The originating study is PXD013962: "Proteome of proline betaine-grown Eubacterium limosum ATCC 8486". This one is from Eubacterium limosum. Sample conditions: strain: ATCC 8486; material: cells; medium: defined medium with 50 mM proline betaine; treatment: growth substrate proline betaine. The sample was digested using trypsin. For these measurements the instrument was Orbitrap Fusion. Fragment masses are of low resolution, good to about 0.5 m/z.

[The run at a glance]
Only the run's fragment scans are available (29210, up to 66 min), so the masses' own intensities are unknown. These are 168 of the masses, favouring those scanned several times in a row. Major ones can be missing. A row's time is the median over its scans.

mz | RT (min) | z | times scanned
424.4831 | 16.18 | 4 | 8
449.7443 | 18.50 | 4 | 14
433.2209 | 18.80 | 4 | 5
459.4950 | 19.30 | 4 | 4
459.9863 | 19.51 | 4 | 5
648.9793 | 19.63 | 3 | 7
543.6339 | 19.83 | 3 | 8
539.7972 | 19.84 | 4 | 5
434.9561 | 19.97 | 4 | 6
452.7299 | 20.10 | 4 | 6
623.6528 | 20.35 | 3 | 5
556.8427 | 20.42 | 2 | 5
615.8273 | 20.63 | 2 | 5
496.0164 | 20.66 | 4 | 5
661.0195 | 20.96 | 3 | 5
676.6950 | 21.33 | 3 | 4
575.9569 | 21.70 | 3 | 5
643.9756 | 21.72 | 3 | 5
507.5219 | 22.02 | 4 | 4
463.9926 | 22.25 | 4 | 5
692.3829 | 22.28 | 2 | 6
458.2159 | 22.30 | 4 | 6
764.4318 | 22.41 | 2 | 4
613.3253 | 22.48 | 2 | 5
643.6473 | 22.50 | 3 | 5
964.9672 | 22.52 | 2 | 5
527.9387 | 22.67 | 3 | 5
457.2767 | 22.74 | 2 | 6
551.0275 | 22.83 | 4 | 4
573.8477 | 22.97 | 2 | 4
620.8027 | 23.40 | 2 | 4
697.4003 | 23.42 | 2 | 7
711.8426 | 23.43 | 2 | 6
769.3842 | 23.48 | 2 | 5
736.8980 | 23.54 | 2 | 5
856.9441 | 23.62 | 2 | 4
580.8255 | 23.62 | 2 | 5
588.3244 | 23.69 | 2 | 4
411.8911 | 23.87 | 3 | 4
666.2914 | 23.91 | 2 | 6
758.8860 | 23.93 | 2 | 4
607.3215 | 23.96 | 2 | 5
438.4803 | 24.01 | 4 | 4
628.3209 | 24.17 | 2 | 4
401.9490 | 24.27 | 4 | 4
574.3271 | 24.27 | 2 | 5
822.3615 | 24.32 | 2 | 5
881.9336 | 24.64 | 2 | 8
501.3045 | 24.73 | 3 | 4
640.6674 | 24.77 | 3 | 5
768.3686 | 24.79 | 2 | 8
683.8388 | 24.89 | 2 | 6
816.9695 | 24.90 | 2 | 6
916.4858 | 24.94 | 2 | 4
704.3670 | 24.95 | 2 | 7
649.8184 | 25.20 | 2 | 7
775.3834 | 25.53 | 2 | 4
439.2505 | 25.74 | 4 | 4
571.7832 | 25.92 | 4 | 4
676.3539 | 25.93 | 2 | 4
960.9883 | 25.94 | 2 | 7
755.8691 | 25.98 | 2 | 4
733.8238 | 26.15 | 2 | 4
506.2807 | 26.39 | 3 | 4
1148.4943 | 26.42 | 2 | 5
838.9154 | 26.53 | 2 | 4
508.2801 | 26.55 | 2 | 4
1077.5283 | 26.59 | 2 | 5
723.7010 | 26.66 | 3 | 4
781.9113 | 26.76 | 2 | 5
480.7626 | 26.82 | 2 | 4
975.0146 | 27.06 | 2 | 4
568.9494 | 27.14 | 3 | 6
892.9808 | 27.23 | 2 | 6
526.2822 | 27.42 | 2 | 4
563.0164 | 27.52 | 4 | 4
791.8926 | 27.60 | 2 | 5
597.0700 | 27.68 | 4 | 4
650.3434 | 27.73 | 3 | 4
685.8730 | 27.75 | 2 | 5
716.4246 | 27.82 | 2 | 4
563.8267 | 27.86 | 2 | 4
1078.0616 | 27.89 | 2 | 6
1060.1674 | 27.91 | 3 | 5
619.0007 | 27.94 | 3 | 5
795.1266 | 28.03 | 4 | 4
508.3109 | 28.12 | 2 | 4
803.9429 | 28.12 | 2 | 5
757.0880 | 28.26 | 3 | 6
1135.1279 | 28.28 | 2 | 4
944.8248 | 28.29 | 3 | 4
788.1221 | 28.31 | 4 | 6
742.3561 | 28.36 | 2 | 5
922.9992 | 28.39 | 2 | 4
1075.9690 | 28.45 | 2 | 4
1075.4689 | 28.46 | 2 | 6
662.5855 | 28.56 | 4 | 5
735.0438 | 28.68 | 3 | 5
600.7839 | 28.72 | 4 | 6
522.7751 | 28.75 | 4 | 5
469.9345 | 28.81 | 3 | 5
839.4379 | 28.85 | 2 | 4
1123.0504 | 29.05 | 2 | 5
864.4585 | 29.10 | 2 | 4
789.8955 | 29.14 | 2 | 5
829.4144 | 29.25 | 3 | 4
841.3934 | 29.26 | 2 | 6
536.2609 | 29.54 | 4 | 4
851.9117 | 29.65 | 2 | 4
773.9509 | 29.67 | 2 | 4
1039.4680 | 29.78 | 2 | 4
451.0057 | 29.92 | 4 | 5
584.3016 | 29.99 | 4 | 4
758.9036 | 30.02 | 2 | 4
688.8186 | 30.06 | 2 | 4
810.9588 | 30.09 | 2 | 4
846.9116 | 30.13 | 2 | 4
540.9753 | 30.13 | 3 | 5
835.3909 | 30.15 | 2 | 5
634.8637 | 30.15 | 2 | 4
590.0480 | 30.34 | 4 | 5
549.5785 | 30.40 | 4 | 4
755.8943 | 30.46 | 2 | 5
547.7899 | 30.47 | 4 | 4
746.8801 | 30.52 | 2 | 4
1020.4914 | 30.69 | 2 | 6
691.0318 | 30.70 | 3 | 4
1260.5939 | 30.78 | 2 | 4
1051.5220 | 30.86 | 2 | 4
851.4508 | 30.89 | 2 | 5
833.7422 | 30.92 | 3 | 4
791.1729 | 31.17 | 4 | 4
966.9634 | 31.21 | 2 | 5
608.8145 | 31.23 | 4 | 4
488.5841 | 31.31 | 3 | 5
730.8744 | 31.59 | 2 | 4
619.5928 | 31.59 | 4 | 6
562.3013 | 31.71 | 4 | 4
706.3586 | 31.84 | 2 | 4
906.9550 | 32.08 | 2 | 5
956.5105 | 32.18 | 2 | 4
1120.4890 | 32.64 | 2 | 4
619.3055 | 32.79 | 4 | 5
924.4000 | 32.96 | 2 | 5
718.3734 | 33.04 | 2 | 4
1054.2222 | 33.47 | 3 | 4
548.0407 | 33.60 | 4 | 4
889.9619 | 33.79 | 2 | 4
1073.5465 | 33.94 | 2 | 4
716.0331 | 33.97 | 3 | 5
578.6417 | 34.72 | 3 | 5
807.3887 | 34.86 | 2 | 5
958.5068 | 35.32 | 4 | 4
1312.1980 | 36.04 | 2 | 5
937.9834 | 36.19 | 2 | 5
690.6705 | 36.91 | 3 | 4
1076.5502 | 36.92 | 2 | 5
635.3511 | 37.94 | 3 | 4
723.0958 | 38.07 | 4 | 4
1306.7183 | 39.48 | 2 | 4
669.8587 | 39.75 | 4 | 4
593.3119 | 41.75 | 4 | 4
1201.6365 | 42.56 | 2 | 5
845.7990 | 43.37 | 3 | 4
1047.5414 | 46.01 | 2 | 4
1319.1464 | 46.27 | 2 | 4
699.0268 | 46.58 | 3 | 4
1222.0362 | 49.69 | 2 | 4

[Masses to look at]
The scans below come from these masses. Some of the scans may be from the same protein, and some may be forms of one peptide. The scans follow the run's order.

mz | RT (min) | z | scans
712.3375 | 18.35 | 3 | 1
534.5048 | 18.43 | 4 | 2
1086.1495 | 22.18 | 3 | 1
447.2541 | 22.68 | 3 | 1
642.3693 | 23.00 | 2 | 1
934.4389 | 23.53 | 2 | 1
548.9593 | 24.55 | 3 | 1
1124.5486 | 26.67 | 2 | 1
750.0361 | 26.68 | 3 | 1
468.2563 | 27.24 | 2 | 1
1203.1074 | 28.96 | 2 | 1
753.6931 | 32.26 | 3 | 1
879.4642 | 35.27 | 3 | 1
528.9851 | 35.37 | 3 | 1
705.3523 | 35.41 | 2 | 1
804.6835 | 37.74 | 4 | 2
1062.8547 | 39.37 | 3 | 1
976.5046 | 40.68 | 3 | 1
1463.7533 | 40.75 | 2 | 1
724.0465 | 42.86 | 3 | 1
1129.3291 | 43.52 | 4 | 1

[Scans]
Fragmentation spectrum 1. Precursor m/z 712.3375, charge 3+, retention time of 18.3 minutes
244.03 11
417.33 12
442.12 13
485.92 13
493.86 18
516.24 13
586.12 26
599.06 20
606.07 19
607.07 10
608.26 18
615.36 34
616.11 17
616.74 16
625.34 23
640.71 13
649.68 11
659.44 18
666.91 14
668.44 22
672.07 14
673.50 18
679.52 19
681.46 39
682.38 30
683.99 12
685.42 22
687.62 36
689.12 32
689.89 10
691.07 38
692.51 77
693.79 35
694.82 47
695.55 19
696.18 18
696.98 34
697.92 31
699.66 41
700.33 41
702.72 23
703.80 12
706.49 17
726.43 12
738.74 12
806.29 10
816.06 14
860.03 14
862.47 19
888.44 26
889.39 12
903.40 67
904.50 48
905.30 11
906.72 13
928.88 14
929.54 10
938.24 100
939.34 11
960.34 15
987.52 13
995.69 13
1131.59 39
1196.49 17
First choice: TDAEVKEDDKTPTVTEDNK, high
Source protein: Gram-positive cocci surface proteins LPxTG domain-containing protein (B2M23_16300, A0AAC9QWD2)
What each peak is:
m/z 806.29: y7
m/z 903.40: y8
m/z 860.03: y15^2+
m/z 960.34: y17^2+
m/z 417.33: b4
m/z 516.24: b5
m/z 888.44: b8
m/z 1131.59: b10
m/z 816.06: b15^2+
m/z 938.24: b17^2+
m/z 616.74: b11^2+ or y16^3+
m/z 706.49: precursor-H2O^3+
m/z 889.39: b8 iso1
m/z 904.50: y8 iso1

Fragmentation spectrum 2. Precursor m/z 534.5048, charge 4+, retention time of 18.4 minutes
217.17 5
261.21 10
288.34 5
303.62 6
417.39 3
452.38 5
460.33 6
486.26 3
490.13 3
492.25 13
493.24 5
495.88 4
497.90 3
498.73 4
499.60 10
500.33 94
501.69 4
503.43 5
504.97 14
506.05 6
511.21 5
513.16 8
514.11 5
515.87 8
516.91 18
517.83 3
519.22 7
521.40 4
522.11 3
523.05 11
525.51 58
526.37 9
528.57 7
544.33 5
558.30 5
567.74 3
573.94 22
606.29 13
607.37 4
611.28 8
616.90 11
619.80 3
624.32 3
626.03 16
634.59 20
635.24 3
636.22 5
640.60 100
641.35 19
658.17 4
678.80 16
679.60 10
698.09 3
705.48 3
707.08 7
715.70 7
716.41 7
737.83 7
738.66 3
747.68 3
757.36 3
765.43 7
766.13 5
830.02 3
First choice: TDAEVKEDDKTPTVTEDNK, high
Source protein: Gram-positive cocci surface proteins LPxTG domain-containing protein (B2M23_16300, A0AAC9QWD2)
What each peak is:
m/z 261.21: y2
m/z 504.97: y4
m/z 606.29: y5
m/z 624.32: y11^2+
m/z 640.60: y17^3+
m/z 678.80: y18^3+
m/z 616.90: b11^2+ or y16^3+
m/z 506.05: y4 iso1
m/z 607.37: y5 iso1

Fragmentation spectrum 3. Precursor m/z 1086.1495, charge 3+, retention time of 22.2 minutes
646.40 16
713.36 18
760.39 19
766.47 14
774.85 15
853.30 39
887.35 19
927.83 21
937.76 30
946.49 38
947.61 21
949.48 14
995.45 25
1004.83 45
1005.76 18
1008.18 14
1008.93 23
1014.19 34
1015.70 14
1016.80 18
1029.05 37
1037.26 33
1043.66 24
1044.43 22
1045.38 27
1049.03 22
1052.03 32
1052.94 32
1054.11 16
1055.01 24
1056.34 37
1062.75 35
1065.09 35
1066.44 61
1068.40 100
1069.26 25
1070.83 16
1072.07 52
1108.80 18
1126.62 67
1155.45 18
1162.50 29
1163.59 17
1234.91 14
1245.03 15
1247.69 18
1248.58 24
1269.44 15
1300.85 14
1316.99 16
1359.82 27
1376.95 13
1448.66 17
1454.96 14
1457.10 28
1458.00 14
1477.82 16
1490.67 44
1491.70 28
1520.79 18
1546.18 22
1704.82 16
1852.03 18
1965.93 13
First choice: TIQDEN(+0.98)STDKDTSDLDADKTDGEQIQDEK selected as M+1, very low; alternatively TIQDENSTDKDTSDLDADKTDGEQIQDEK selected as M+2, very low; alternatively TIQDENSTDKDTSDLDADKTDGEQ(+0.98)IQDEK selected as M+1, very low; alternatively TIQDENSTDKDTSDLDADKTDGEQIQ(+0.98)DEK selected as M+1, very low
The extra dalton could be deamidation or an isotope peak.
Source protein: Gram-positive cocci surface proteins LPxTG domain-containing protein (B2M23_16300, A0AAC9QWD2)
What each peak is, taking the likeliest candidate:
m/z 760.39: y6
m/z 946.49: y8
m/z 1162.50: y10
m/z 1704.82: y15
m/z 853.30: y15^2+
m/z 1004.83: y18^2+
m/z 1457.10: y26^2+
m/z 1965.93: b18
m/z 1155.45: b21^2+
m/z 1490.67: b27^2+
m/z 1037.26: b28^3+
m/z 995.45: y18-H2O^2+
m/z 1546.18: b28-H2O^2+
m/z 1248.58: b11 or b23^2+
m/z 947.61: y8 iso1
m/z 1163.59: y10 iso1

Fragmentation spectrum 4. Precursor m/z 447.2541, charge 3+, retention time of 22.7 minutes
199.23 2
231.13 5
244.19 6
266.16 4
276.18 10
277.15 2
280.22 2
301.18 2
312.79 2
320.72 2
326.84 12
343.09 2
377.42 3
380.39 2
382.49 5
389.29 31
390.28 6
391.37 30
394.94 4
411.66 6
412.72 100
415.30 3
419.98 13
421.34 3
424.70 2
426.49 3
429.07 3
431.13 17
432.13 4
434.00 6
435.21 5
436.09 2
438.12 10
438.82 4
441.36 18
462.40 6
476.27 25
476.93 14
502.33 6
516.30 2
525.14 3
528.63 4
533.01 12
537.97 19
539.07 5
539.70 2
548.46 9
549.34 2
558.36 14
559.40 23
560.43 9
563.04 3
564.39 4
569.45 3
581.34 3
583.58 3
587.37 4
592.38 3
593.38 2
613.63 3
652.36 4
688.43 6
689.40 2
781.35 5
First choice: KHPAFAEGILTR, high
Source protein: Patatin family protein (B2M23_00615, A0AAC9QR41)
What each peak is:
m/z 276.18: y2
m/z 389.29: y3
m/z 502.33: y4
m/z 559.40: y5
m/z 688.43: y6
m/z 380.39: y7^2+
m/z 537.97: y10^2+
m/z 266.16: b2
m/z 581.34: b5
m/z 652.36: b6
m/z 326.84: b6^2+
m/z 781.35: b7
m/z 391.37: b7^2+
m/z 419.98: b8^2+
m/z 476.27: b9^2+
m/z 533.01: b10^2+
m/z 441.36: precursor-H2O^3+
m/z 390.28: y3 iso1
m/z 560.43: y5 iso1
m/z 689.40: y6 iso1

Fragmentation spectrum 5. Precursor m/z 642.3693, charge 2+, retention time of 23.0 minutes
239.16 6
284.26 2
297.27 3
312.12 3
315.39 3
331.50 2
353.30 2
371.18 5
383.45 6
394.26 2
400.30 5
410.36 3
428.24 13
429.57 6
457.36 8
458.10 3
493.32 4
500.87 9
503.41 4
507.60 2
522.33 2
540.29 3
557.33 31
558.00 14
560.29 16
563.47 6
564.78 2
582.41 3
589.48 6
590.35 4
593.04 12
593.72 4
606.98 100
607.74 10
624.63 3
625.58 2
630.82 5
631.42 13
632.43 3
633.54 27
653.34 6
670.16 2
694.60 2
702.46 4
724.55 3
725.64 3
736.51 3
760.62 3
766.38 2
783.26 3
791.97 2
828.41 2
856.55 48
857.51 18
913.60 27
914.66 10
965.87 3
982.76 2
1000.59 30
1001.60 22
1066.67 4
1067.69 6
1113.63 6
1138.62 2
First choice: VAISGPGAAGTAIAK, high
Source protein: NADP-dependent malic enzyme (PTZ04_01990, A0ABT5UJE9)
What each peak is:
m/z 503.41: y5
m/z 560.29: y6
m/z 631.42: y7
m/z 702.46: y8
m/z 856.55: y10
m/z 913.60: y11
m/z 457.36: y11^2+
m/z 1000.59: y12
m/z 500.87: y12^2+
m/z 1113.63: y13
m/z 557.33: y13^2+
m/z 593.04: y14^2+
m/z 284.26: b3
m/z 371.18: b4
m/z 428.24: b5
m/z 582.41: b7
m/z 653.34: b8
m/z 724.55: b9
m/z 1066.67: b13
m/z 353.30: b4-H2O
m/z 410.36: b5-H2O
m/z 400.30: a5
m/z 633.54: precursor-H2O^2+
m/z 632.43: y7 iso1
m/z 857.51: y10 iso1
m/z 914.66: y11 iso1
m/z 1001.60: y12 iso1

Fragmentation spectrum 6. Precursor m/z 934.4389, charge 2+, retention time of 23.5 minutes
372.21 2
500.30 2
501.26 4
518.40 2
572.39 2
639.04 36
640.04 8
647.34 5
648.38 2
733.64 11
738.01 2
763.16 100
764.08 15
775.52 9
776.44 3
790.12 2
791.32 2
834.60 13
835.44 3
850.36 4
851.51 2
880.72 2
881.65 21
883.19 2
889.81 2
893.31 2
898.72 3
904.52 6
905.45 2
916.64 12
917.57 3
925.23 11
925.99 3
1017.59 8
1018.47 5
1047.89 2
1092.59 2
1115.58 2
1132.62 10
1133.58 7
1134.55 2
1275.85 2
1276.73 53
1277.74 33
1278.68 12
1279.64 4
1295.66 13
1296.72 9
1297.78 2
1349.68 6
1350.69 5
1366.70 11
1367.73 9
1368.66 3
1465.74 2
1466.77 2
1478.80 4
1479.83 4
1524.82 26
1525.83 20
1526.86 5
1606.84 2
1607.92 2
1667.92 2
First choice: AQSDVAYDIEKEEQNK selected as M+1, fairly high
Source protein: Flotillin family protein (B2M23_17155, A0AAC9QX03)
What each peak is:
m/z 518.40: y4
m/z 647.34: y5
m/z 775.52: y6
m/z 904.52: y7
m/z 1017.59: y8
m/z 1132.62: y9
m/z 1295.66: y10
m/z 1366.70: y11
m/z 1465.74: y12
m/z 733.64: y12^2+
m/z 1667.92: y14
m/z 834.60: y14^2+
m/z 898.72: y15^2+
m/z 572.39: b6
m/z 850.36: b8
m/z 1092.59: b10
m/z 1478.80: b13
m/z 1606.84: b14
m/z 372.21: y3-NH3
m/z 500.30: y4-H2O
m/z 1115.58: y9-NH3
m/z 925.23: precursor-H2O^2+
m/z 776.44: y6 iso1
m/z 851.51: b8 iso1
m/z 905.45: y7 iso1
m/z 1018.47: y8 iso1
m/z 1133.58: y9 iso1
m/z 1296.72: y10 iso1
m/z 1367.73: y11 iso1
m/z 1466.77: y12 iso1
m/z 1479.83: b13 iso1
m/z 1607.92: b14 iso1

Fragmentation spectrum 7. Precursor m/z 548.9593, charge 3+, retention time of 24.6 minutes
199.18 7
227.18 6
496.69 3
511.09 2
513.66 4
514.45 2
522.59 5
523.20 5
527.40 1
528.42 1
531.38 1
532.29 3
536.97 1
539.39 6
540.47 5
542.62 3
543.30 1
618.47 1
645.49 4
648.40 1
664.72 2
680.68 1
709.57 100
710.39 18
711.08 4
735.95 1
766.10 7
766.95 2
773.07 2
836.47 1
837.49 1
First choice: no confident match

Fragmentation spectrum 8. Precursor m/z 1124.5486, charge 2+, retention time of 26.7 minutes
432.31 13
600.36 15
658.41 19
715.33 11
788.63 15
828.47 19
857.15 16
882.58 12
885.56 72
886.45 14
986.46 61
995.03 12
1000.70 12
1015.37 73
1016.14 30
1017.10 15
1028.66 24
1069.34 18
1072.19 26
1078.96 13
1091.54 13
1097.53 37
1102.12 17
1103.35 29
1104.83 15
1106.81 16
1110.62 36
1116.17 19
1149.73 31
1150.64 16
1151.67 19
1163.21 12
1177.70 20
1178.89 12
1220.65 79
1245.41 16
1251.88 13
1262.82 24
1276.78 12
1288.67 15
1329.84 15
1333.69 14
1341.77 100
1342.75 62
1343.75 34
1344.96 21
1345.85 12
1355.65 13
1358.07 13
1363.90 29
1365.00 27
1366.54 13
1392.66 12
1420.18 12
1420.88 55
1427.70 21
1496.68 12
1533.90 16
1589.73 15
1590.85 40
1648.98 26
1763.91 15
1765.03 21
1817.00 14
First choice: LENKDDLSIAYTPGVAEPC(+57.02)R, high
Source protein: NADP-dependent malic enzyme (PTZ04_01990, A0ABT5UJE9)
What each peak is:
m/z 432.31: y3
m/z 788.63: y7
m/z 885.56: y8
m/z 986.46: y9
m/z 1149.73: y10
m/z 1220.65: y11
m/z 1333.69: y12
m/z 1420.88: y13
m/z 1533.90: y14
m/z 1648.98: y15
m/z 1763.91: y16
m/z 882.58: y16^2+
m/z 600.36: b5
m/z 828.47: b7
m/z 1028.66: b9
m/z 1262.82: b11
m/z 1363.90: b12
m/z 1817.00: b17
m/z 1000.70: a9
m/z 886.45: y8 iso1
m/z 1150.64: y10 iso1
m/z 1365.00: b12 iso1

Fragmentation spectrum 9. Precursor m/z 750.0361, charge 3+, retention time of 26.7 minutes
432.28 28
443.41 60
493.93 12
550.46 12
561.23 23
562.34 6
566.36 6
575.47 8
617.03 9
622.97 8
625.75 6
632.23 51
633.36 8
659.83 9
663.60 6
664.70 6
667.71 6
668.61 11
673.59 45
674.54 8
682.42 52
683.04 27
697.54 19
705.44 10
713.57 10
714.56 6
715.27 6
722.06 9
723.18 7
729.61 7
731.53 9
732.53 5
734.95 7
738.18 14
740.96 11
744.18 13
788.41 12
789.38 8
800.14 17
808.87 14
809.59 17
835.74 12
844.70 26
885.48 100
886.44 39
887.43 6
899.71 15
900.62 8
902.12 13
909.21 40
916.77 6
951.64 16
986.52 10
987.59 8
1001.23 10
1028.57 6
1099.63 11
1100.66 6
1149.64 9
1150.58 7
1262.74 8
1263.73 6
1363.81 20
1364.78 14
The same neutral mass as scan 8, at another charge and at about the same time. Recurring here: that scan's b9, b11, b12, y3, y7, y8, y9 and y10.
First choice: LENKDDLSIAYTPGVAEPC(+57.02)R, high
Source protein: NADP-dependent malic enzyme (PTZ04_01990, A0ABT5UJE9)
What each peak is:
m/z 432.28: y3
m/z 561.23: y4
m/z 632.23: y5
m/z 788.41: y7
m/z 885.48: y8
m/z 443.41: y8^2+
m/z 986.52: y9
m/z 493.93: y9^2+
m/z 1149.64: y10
m/z 575.47: y10^2+
m/z 715.27: b6
m/z 1028.57: b9
m/z 1099.63: b10
m/z 550.46: b10^2+
m/z 1262.74: b11
m/z 1363.81: b12
m/z 682.42: b12^2+
m/z 808.87: b15^2+
m/z 844.70: b16^2+
m/z 909.21: b17^2+
m/z 566.36: y10-H2O^2+
m/z 622.97: b11-H2O^2+
m/z 673.59: b12-H2O^2+
m/z 722.06: b13-H2O^2+
m/z 800.14: b15-H2O^2+
m/z 744.18: precursor-H2O^3+
m/z 562.34: y4 iso1
m/z 633.36: y5 iso1
m/z 886.44: y8 iso1
m/z 987.59: y9 iso1
m/z 1100.66: b10 iso1
m/z 1150.58: y10 iso1
m/z 1263.73: b11 iso1
m/z 1364.78: b12 iso1

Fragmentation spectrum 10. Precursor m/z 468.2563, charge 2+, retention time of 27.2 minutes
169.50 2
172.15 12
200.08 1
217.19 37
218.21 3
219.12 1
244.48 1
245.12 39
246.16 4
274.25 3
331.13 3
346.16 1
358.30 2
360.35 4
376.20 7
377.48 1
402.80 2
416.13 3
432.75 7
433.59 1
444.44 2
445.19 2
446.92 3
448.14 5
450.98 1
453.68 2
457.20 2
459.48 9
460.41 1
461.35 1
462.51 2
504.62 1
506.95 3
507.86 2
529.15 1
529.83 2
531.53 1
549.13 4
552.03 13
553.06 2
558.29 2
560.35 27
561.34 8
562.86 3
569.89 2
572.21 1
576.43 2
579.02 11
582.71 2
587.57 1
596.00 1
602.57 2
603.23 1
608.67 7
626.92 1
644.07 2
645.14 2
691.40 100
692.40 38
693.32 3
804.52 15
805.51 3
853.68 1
First choice: MLMSLNVK, high
Source protein: NADP-dependent malic enzyme (PTZ04_01990, A0ABT5UJE9)
What each peak is:
m/z 246.16: y2
m/z 360.35: y3
m/z 560.35: y5
m/z 691.40: y6
m/z 804.52: y7
m/z 402.80: y7^2+
m/z 245.12: b2
m/z 376.20: b3
m/z 217.19: a2
m/z 459.48: precursor-H2O^2+
m/z 561.34: y5 iso1
m/z 692.40: y6 iso1
m/z 805.51: y7 iso1

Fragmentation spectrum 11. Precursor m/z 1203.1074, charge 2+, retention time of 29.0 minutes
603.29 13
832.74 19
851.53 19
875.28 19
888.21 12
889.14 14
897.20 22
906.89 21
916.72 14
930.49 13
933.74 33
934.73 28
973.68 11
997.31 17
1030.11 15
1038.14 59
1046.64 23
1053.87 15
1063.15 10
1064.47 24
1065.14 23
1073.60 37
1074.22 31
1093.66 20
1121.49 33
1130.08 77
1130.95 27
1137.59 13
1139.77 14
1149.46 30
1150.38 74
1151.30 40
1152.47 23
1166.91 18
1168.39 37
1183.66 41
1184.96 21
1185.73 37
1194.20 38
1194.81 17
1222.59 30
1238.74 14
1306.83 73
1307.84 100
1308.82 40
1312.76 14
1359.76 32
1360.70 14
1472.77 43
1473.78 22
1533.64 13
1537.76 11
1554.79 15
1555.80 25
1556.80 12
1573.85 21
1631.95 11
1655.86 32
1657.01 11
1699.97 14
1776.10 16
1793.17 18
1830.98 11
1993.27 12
First choice: LWLAEHTNQEHITGSLEDAIK, high
Source protein: NADP-dependent malic enzyme (PTZ04_01990, A0ABT5UJE9)
What each peak is:
m/z 1046.64: y10
m/z 1183.66: y11
m/z 1312.76: y12
m/z 1554.79: y14
m/z 1655.86: y15
m/z 897.20: y16^2+
m/z 997.31: y18^2+
m/z 851.53: b7
m/z 1093.66: b9
m/z 1222.59: b10
m/z 1359.76: b11
m/z 1472.77: b12
m/z 1573.85: b13
m/z 1830.98: b16
m/z 1038.14: b18^2+
m/z 1073.60: b19^2+
m/z 1130.08: b20^2+
m/z 1537.76: y14-NH3
m/z 1137.59: y20-H2O^2+
m/z 1555.80: b13-H2O
m/z 1194.20: precursor-H2O^2+
m/z 1360.70: b11 iso1
m/z 1473.78: b12 iso1
m/z 1657.01: y15 iso1

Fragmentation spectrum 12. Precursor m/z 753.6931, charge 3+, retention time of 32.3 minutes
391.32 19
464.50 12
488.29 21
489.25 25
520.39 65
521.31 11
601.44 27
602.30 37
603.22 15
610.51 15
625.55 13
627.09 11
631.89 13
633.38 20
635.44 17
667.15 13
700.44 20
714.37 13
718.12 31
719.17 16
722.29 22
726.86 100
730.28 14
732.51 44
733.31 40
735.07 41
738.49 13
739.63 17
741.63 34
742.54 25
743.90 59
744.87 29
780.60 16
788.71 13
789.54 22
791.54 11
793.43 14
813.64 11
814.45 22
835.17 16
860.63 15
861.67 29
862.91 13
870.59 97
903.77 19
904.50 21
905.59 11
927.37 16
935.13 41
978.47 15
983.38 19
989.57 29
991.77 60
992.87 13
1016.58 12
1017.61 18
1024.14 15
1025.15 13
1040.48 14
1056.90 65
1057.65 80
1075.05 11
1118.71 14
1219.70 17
First choice: VHSDC(+57.02)AEGAITEENLIEIMK, high
Source protein: DUF262 domain-containing protein (B2M23_14890, A0AAC9QVY6)
What each peak is:
m/z 391.32: y3
m/z 520.39: y4
m/z 633.38: y5
m/z 860.63: y7
m/z 989.57: y8
m/z 1118.71: y9
m/z 1219.70: y10
m/z 610.51: y10^2+
m/z 667.15: y11^2+
m/z 927.37: b9
m/z 1040.48: b10
m/z 700.44: b13^2+
m/z 870.59: b16^2+
m/z 935.13: b17^2+
m/z 991.77: b18^2+
m/z 1056.90: b19^2+
m/z 521.31: y4 iso1

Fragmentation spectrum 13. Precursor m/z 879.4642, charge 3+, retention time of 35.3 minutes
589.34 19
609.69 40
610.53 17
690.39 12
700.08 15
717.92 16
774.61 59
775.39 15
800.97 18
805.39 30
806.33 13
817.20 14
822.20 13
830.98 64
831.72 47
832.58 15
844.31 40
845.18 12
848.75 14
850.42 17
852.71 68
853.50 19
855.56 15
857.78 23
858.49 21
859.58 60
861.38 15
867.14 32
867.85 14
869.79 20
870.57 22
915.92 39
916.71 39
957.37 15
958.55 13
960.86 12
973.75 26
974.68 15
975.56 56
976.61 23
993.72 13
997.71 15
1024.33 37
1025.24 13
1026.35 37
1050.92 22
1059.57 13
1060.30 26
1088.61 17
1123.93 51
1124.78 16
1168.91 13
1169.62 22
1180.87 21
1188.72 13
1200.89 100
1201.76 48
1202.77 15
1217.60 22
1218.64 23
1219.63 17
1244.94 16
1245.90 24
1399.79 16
First choice: ALLGLIHPDSGTMQILGLDTAQNEK selected as M+1, fairly high
What each peak is:
m/z 589.34: y5
m/z 690.39: y6
m/z 805.39: y7
m/z 975.56: y9
m/z 1088.61: y10
m/z 1169.62: y22^2+
m/z 717.92: b14^2+
m/z 774.61: b15^2+
m/z 830.98: b16^2+
m/z 859.58: b17^2+
m/z 915.92: b18^2+
m/z 973.75: b19^2+
m/z 1024.33: b20^2+
m/z 1059.57: b21^2+
m/z 1123.93: b22^2+
m/z 1180.87: b23^2+
m/z 822.20: b16-H2O^2+
m/z 806.33: y7 iso1
m/z 976.61: y9 iso1

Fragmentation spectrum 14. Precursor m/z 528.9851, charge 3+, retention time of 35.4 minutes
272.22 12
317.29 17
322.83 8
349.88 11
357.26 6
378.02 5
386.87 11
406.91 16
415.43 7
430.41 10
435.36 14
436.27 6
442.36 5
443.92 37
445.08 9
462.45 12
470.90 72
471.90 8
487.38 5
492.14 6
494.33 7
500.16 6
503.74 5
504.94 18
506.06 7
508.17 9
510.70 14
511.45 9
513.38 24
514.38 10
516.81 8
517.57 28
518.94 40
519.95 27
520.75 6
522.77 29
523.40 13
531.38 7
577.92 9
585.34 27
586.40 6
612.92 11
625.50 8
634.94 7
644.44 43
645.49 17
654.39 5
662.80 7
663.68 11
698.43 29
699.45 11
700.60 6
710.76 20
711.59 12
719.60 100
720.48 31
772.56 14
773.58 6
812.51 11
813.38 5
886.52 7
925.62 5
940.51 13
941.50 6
First choice: KLDDILNQITLGIK selected as M+1, fairly high
What each peak is:
m/z 317.29: y3
m/z 430.41: y4
m/z 531.38: y5
m/z 644.44: y6
m/z 322.83: y6^2+
m/z 772.56: y7
m/z 386.87: y7^2+
m/z 886.52: y8
m/z 443.92: y8^2+
m/z 357.26: b3
m/z 585.34: b5
m/z 698.43: b6
m/z 349.88: b6^2+
m/z 812.51: b7
m/z 406.91: b7^2+
m/z 940.51: b8
m/z 470.90: b8^2+
m/z 577.92: b10^2+
m/z 719.60: b13^2+
m/z 513.38: y5-H2O
m/z 522.77: precursor-H2O^3+
m/z 586.40: b5 iso1
m/z 645.49: y6 iso1
m/z 699.45: b6 iso1
m/z 773.58: y7 iso1
m/z 813.38: b7 iso1
m/z 941.50: b8 iso1

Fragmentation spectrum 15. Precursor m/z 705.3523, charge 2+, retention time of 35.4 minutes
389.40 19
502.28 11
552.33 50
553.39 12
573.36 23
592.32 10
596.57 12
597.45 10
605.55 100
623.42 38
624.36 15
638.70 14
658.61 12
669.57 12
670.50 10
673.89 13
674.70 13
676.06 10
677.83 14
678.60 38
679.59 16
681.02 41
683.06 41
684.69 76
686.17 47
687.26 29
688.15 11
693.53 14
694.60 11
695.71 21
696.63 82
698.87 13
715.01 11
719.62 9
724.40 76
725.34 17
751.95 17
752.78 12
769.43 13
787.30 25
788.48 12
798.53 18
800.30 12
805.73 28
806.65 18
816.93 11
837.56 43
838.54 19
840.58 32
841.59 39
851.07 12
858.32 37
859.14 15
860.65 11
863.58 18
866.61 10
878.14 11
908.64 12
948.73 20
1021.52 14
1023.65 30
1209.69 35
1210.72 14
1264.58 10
First choice: AEWDALTAYLEK, high
Source protein: Patatin family protein (B2M23_00615, A0AAC9QR41)
What each peak is:
m/z 389.40: y3
m/z 552.33: y4
m/z 623.42: y5
m/z 724.40: y6
m/z 837.56: y7
m/z 908.64: y8
m/z 1023.65: y9
m/z 1209.69: y10
m/z 605.55: y10^2+
m/z 502.28: b4
m/z 573.36: b5
m/z 686.17: b6
m/z 787.30: b7
m/z 858.32: b8
m/z 1021.52: b9
m/z 769.43: b7-H2O
m/z 696.63: precursor-H2O^2+
m/z 553.39: y4 iso1
m/z 624.36: y5 iso1
m/z 725.34: y6 iso1
m/z 788.48: b7 iso1
m/z 838.54: y7 iso1
m/z 859.14: b8 iso1
m/z 1210.72: y10 iso1

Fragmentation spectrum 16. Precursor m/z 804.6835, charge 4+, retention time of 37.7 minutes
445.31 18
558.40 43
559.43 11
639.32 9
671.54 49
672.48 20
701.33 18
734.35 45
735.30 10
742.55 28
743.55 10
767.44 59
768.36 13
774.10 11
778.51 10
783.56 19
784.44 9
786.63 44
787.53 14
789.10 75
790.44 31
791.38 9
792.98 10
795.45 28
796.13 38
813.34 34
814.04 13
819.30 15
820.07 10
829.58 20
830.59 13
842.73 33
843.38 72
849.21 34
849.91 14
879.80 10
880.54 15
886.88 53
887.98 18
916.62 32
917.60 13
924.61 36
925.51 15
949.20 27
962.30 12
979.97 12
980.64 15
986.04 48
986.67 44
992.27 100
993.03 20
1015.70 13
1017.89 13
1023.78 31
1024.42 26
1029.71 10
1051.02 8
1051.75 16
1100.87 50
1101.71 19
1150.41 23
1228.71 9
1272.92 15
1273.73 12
First choice: LQEALDIPVFHDDQHGTAIVVSSALINALK selected as M+1, high
Source protein: NADP-dependent malic enzyme (PTZ04_01990, A0ABT5UJE9)
What each peak is:
m/z 445.31: y4
m/z 558.40: y5
m/z 671.54: y6
m/z 742.55: y7
m/z 829.58: y8
m/z 916.62: y9
m/z 1015.70: y10
m/z 949.20: y27^3+
m/z 992.27: y28^3+
m/z 783.56: b7
m/z 880.54: b8
m/z 1051.02: b19^2+
m/z 701.33: b19^3+
m/z 1100.87: b20^2+
m/z 734.35: b20^3+
m/z 1150.41: b21^2+
m/z 767.44: b21^3+
m/z 796.13: b22^3+
m/z 1272.92: b24^2+
m/z 886.88: b25^3+
m/z 924.61: b26^3+
m/z 1023.78: b29^3+
m/z 849.21: b24^3+ or y24^3+
m/z 559.43: y5 iso1
m/z 672.48: y6 iso1
m/z 743.55: y7 iso1
m/z 784.44: b7 iso1
m/z 830.59: y8 iso1
m/z 917.60: y9 iso1

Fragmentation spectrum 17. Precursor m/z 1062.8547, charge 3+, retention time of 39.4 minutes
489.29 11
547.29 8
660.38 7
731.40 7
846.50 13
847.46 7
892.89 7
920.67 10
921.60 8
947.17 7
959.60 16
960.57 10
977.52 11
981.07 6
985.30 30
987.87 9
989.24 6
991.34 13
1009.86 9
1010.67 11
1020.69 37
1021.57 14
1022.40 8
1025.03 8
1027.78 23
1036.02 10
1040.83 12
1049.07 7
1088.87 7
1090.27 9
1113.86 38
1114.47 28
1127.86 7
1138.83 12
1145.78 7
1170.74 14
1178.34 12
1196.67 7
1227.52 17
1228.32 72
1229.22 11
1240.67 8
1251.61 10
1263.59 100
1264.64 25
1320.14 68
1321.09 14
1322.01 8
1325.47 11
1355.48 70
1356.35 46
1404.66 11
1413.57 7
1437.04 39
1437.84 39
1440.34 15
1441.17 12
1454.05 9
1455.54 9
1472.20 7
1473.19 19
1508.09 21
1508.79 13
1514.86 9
First choice: VAAAYAIADLVSAEELN(+0.98)EDYVMPSPFDKR selected as M+1, fairly high
Source protein: NADP-dependent malic enzyme (PTZ04_01990, A0ABT5UJE9)
What each peak is:
m/z 977.52: y8
m/z 489.29: y8^2+
m/z 985.30: y16^2+
m/z 1020.69: y17^2+
m/z 1113.86: y19^2+
m/z 1228.32: y21^2+
m/z 1263.59: y22^2+
m/z 1320.14: y23^2+
m/z 1355.48: y24^2+
m/z 1437.04: y25^2+
m/z 1473.19: y26^2+
m/z 1508.09: y27^2+
m/z 547.29: b6
m/z 660.38: b7
m/z 959.60: b10
m/z 1145.78: b12
m/z 846.50: y7 or b9
m/z 1170.74: y20^2+ or b22^2+
m/z 960.57: b10 iso1

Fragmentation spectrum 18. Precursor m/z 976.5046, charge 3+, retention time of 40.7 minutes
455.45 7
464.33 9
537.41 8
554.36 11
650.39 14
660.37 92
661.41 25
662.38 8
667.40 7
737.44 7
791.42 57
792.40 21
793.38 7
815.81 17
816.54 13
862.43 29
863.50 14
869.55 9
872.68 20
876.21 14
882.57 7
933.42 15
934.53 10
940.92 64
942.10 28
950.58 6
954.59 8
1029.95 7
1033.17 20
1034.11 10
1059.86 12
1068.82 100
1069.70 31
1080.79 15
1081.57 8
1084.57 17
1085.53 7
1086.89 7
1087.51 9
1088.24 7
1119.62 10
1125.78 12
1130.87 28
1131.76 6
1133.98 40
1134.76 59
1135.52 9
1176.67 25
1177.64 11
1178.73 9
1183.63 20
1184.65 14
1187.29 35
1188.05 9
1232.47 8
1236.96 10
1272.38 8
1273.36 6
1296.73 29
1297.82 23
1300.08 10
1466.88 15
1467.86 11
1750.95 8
First choice: GNLVAVLSDGSAVLGLGNIGGEAAMPVMEGK selected as M+1, high
Source protein: NADP-dependent malic enzyme (PTZ04_01990, A0ABT5UJE9)
What each peak is:
m/z 464.33: y4
m/z 660.37: y6
m/z 791.42: y7
m/z 862.43: y8
m/z 933.42: y9
m/z 1119.62: y11
m/z 1176.67: y12
m/z 815.81: y17^2+
m/z 872.68: y18^2+
m/z 1029.95: y22^2+
m/z 1087.51: y23^2+
m/z 1130.87: y24^2+
m/z 1187.29: y25^2+
m/z 1236.96: y26^2+
m/z 1272.38: y27^2+
m/z 455.45: b5
m/z 554.36: b6
m/z 667.40: b7
m/z 869.55: b9
m/z 1084.57: b12
m/z 1183.63: b13
m/z 1296.73: b14
m/z 1466.88: b16
m/z 1750.95: b19
m/z 876.21: b19^2+
m/z 1033.17: b23^2+
m/z 1068.82: b24^2+
m/z 1133.98: b25^2+
m/z 1232.47: b27^2+
m/z 537.41: b6-NH3
m/z 650.39: b7-NH3
m/z 737.44: b8-NH3
m/z 1059.86: b24-H2O^2+
m/z 661.41: y6 iso1
m/z 792.40: y7 iso1
m/z 863.50: y8 iso1
m/z 934.53: y9 iso1
m/z 1085.53: b12 iso1
m/z 1177.64: y12 iso1
m/z 1184.65: b13 iso1
m/z 1467.86: b16 iso1

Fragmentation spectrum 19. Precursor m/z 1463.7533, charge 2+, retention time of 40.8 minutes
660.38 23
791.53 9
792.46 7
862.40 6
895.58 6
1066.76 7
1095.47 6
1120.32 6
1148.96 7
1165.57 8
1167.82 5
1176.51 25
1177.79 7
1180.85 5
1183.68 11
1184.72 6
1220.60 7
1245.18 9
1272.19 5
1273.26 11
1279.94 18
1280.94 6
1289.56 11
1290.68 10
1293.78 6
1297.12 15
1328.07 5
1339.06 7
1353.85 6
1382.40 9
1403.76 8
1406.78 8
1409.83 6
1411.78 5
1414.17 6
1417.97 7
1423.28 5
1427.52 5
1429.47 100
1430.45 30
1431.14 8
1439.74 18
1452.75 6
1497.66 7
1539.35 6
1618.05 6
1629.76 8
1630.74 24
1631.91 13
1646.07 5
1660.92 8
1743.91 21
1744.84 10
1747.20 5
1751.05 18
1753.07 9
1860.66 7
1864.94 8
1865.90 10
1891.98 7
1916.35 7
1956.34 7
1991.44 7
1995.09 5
First choice: GNLVAVLSDGSAVLGLGNIGGEAAMPVMEGK, fairly high
Source protein: NADP-dependent malic enzyme (PTZ04_01990, A0ABT5UJE9)
What each peak is:
m/z 660.38: y6
m/z 791.53: y7
m/z 862.40: y8
m/z 1176.51: y12
m/z 1289.56: y13
m/z 1403.76: y14
m/z 1630.74: y17
m/z 1743.91: y18
m/z 1272.19: y27^2+
m/z 1183.68: b13
m/z 1353.85: b15
m/z 1751.05: b19
m/z 1864.94: b21
m/z 1066.76: b12-H2O
m/z 1165.57: b13-H2O
m/z 1279.94: b14-NH3
m/z 1184.72: b13 iso1
m/z 1280.94: b14-NH3 iso1
m/z 1290.68: y13 iso1
m/z 1631.91: y17 iso1
m/z 1744.84: y18 iso1
m/z 1865.90: b21 iso1

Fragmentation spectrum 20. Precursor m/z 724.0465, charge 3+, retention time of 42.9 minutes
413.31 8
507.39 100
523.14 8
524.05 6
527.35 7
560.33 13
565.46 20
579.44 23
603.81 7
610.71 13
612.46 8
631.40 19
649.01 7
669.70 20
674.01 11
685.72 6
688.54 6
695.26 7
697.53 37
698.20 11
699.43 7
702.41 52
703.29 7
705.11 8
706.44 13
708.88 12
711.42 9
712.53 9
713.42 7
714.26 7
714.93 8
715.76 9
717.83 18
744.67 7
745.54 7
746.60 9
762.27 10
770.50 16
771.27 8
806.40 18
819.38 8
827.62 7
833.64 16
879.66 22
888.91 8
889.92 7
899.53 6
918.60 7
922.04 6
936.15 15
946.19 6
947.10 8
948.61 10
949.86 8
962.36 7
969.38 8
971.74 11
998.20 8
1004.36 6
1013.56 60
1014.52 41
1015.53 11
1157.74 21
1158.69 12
First choice: DAILFAMANPIPEIMPDLAK, fairly high
Source protein: NADP-dependent malic enzyme (PTZ04_01990, A0ABT5UJE9)
What each peak is:
m/z 1013.56: y9
m/z 507.39: y9^2+
m/z 612.46: y11^2+
m/z 669.70: y12^2+
m/z 705.11: y13^2+
m/z 879.66: y16^2+
m/z 936.15: y17^2+
m/z 413.31: b4
m/z 560.33: b5
m/z 631.40: b6
m/z 833.64: b8
m/z 1157.74: b11
m/z 579.44: b11^2+
m/z 899.53: y8-NH3
m/z 762.27: b7 or y14-NH3^2+
m/z 770.50: y14^2+ or y7-NH3
m/z 1014.52: y9 iso1
m/z 1158.69: b11 iso1

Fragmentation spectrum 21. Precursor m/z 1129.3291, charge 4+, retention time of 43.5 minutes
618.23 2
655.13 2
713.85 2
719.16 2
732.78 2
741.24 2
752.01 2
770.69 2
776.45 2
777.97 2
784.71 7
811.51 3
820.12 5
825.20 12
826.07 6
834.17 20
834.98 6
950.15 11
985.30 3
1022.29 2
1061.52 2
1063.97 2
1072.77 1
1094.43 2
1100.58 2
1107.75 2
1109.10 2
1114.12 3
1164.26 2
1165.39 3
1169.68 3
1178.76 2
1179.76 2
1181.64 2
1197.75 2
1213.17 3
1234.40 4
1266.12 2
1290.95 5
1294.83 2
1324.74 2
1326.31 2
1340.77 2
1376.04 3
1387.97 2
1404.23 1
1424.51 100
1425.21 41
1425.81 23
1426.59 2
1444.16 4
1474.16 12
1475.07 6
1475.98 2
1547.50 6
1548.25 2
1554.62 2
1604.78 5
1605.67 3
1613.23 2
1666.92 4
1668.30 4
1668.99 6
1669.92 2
First choice: no peptide assigned

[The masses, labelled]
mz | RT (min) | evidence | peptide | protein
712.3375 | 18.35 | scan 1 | TDAEVKEDDKTPTVTEDNK | Gram-positive cocci surface proteins LPxTG domain-containing protein (A0AAC9QWD2)
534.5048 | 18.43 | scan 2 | TDAEVKEDDKTPTVTEDNK | Gram-positive cocci surface proteins LPxTG domain-containing protein (A0AAC9QWD2)
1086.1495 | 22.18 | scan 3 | TIQDEN(+0.98)STDKDTSDLDADKTDGEQIQDEK selected as M+1 (uncertain) | Gram-positive cocci surface proteins LPxTG domain-containing protein (A0AAC9QWD2)
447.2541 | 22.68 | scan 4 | KHPAFAEGILTR | Patatin family protein (A0AAC9QR41)
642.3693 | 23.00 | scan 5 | VAISGPGAAGTAIAK | NADP-dependent malic enzyme (A0ABT5UJE9)
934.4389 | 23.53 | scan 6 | AQSDVAYDIEKEEQNK selected as M+1 | Flotillin family protein (A0AAC9QX03)
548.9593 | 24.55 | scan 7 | unknown | -
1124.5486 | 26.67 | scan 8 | LENKDDLSIAYTPGVAEPC(+57.02)R | NADP-dependent malic enzyme (A0ABT5UJE9)
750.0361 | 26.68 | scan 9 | LENKDDLSIAYTPGVAEPC(+57.02)R | NADP-dependent malic enzyme (A0ABT5UJE9)
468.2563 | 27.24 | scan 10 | MLMSLNVK | NADP-dependent malic enzyme (A0ABT5UJE9)
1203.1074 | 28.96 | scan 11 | LWLAEHTNQEHITGSLEDAIK | NADP-dependent malic enzyme (A0ABT5UJE9)
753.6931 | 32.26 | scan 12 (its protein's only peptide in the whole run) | VHSDC(+57.02)AEGAITEENLIEIMK | DUF262 domain-containing protein (A0AAC9QVY6) (rests on one peptide)
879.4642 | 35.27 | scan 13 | ALLGLIHPDSGTMQILGLDTAQNEK selected as M+1 | -
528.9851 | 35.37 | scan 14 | KLDDILNQITLGIK selected as M+1 | -
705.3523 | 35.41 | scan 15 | AEWDALTAYLEK | Patatin family protein (A0AAC9QR41)
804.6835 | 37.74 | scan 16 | LQEALDIPVFHDDQHGTAIVVSSALINALK selected as M+1 | NADP-dependent malic enzyme (A0ABT5UJE9)
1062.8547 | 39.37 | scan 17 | VAAAYAIADLVSAEELN(+0.98)EDYVMPSPFDKR selected as M+1 | NADP-dependent malic enzyme (A0ABT5UJE9)
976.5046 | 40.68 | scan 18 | GNLVAVLSDGSAVLGLGNIGGEAAMPVMEGK selected as M+1 | NADP-dependent malic enzyme (A0ABT5UJE9)
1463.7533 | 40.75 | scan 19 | GNLVAVLSDGSAVLGLGNIGGEAAMPVMEGK | NADP-dependent malic enzyme (A0ABT5UJE9)
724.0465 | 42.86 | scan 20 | DAILFAMANPIPEIMPDLAK | NADP-dependent malic enzyme (A0ABT5UJE9)
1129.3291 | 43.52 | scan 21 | unknown | -

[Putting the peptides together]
- Scans 1, 2 and 3: 2 peptides of Gram-positive cocci surface proteins LPxTG domain-containing protein (B2M23_16300, A0AAC9QWD2). These scans cover residues 193-240 of its 1307 residues.
- Scans 4 and 15: 2 peptides of Patatin family protein (B2M23_00615, A0AAC9QR41). These scans cover residues 207-218 and 272-283 of its 283 residues.
- Scans 5, 8, 9, 10, 11, 16, 17, 18, 19 and 20: 8 peptides of NADP-dependent malic enzyme (PTZ04_01990, A0ABT5UJE9). These scans cover residues 26-45, 61-91, 147-176, 187-209, 232-252, 277-296 and 341-369 of its 387 residues.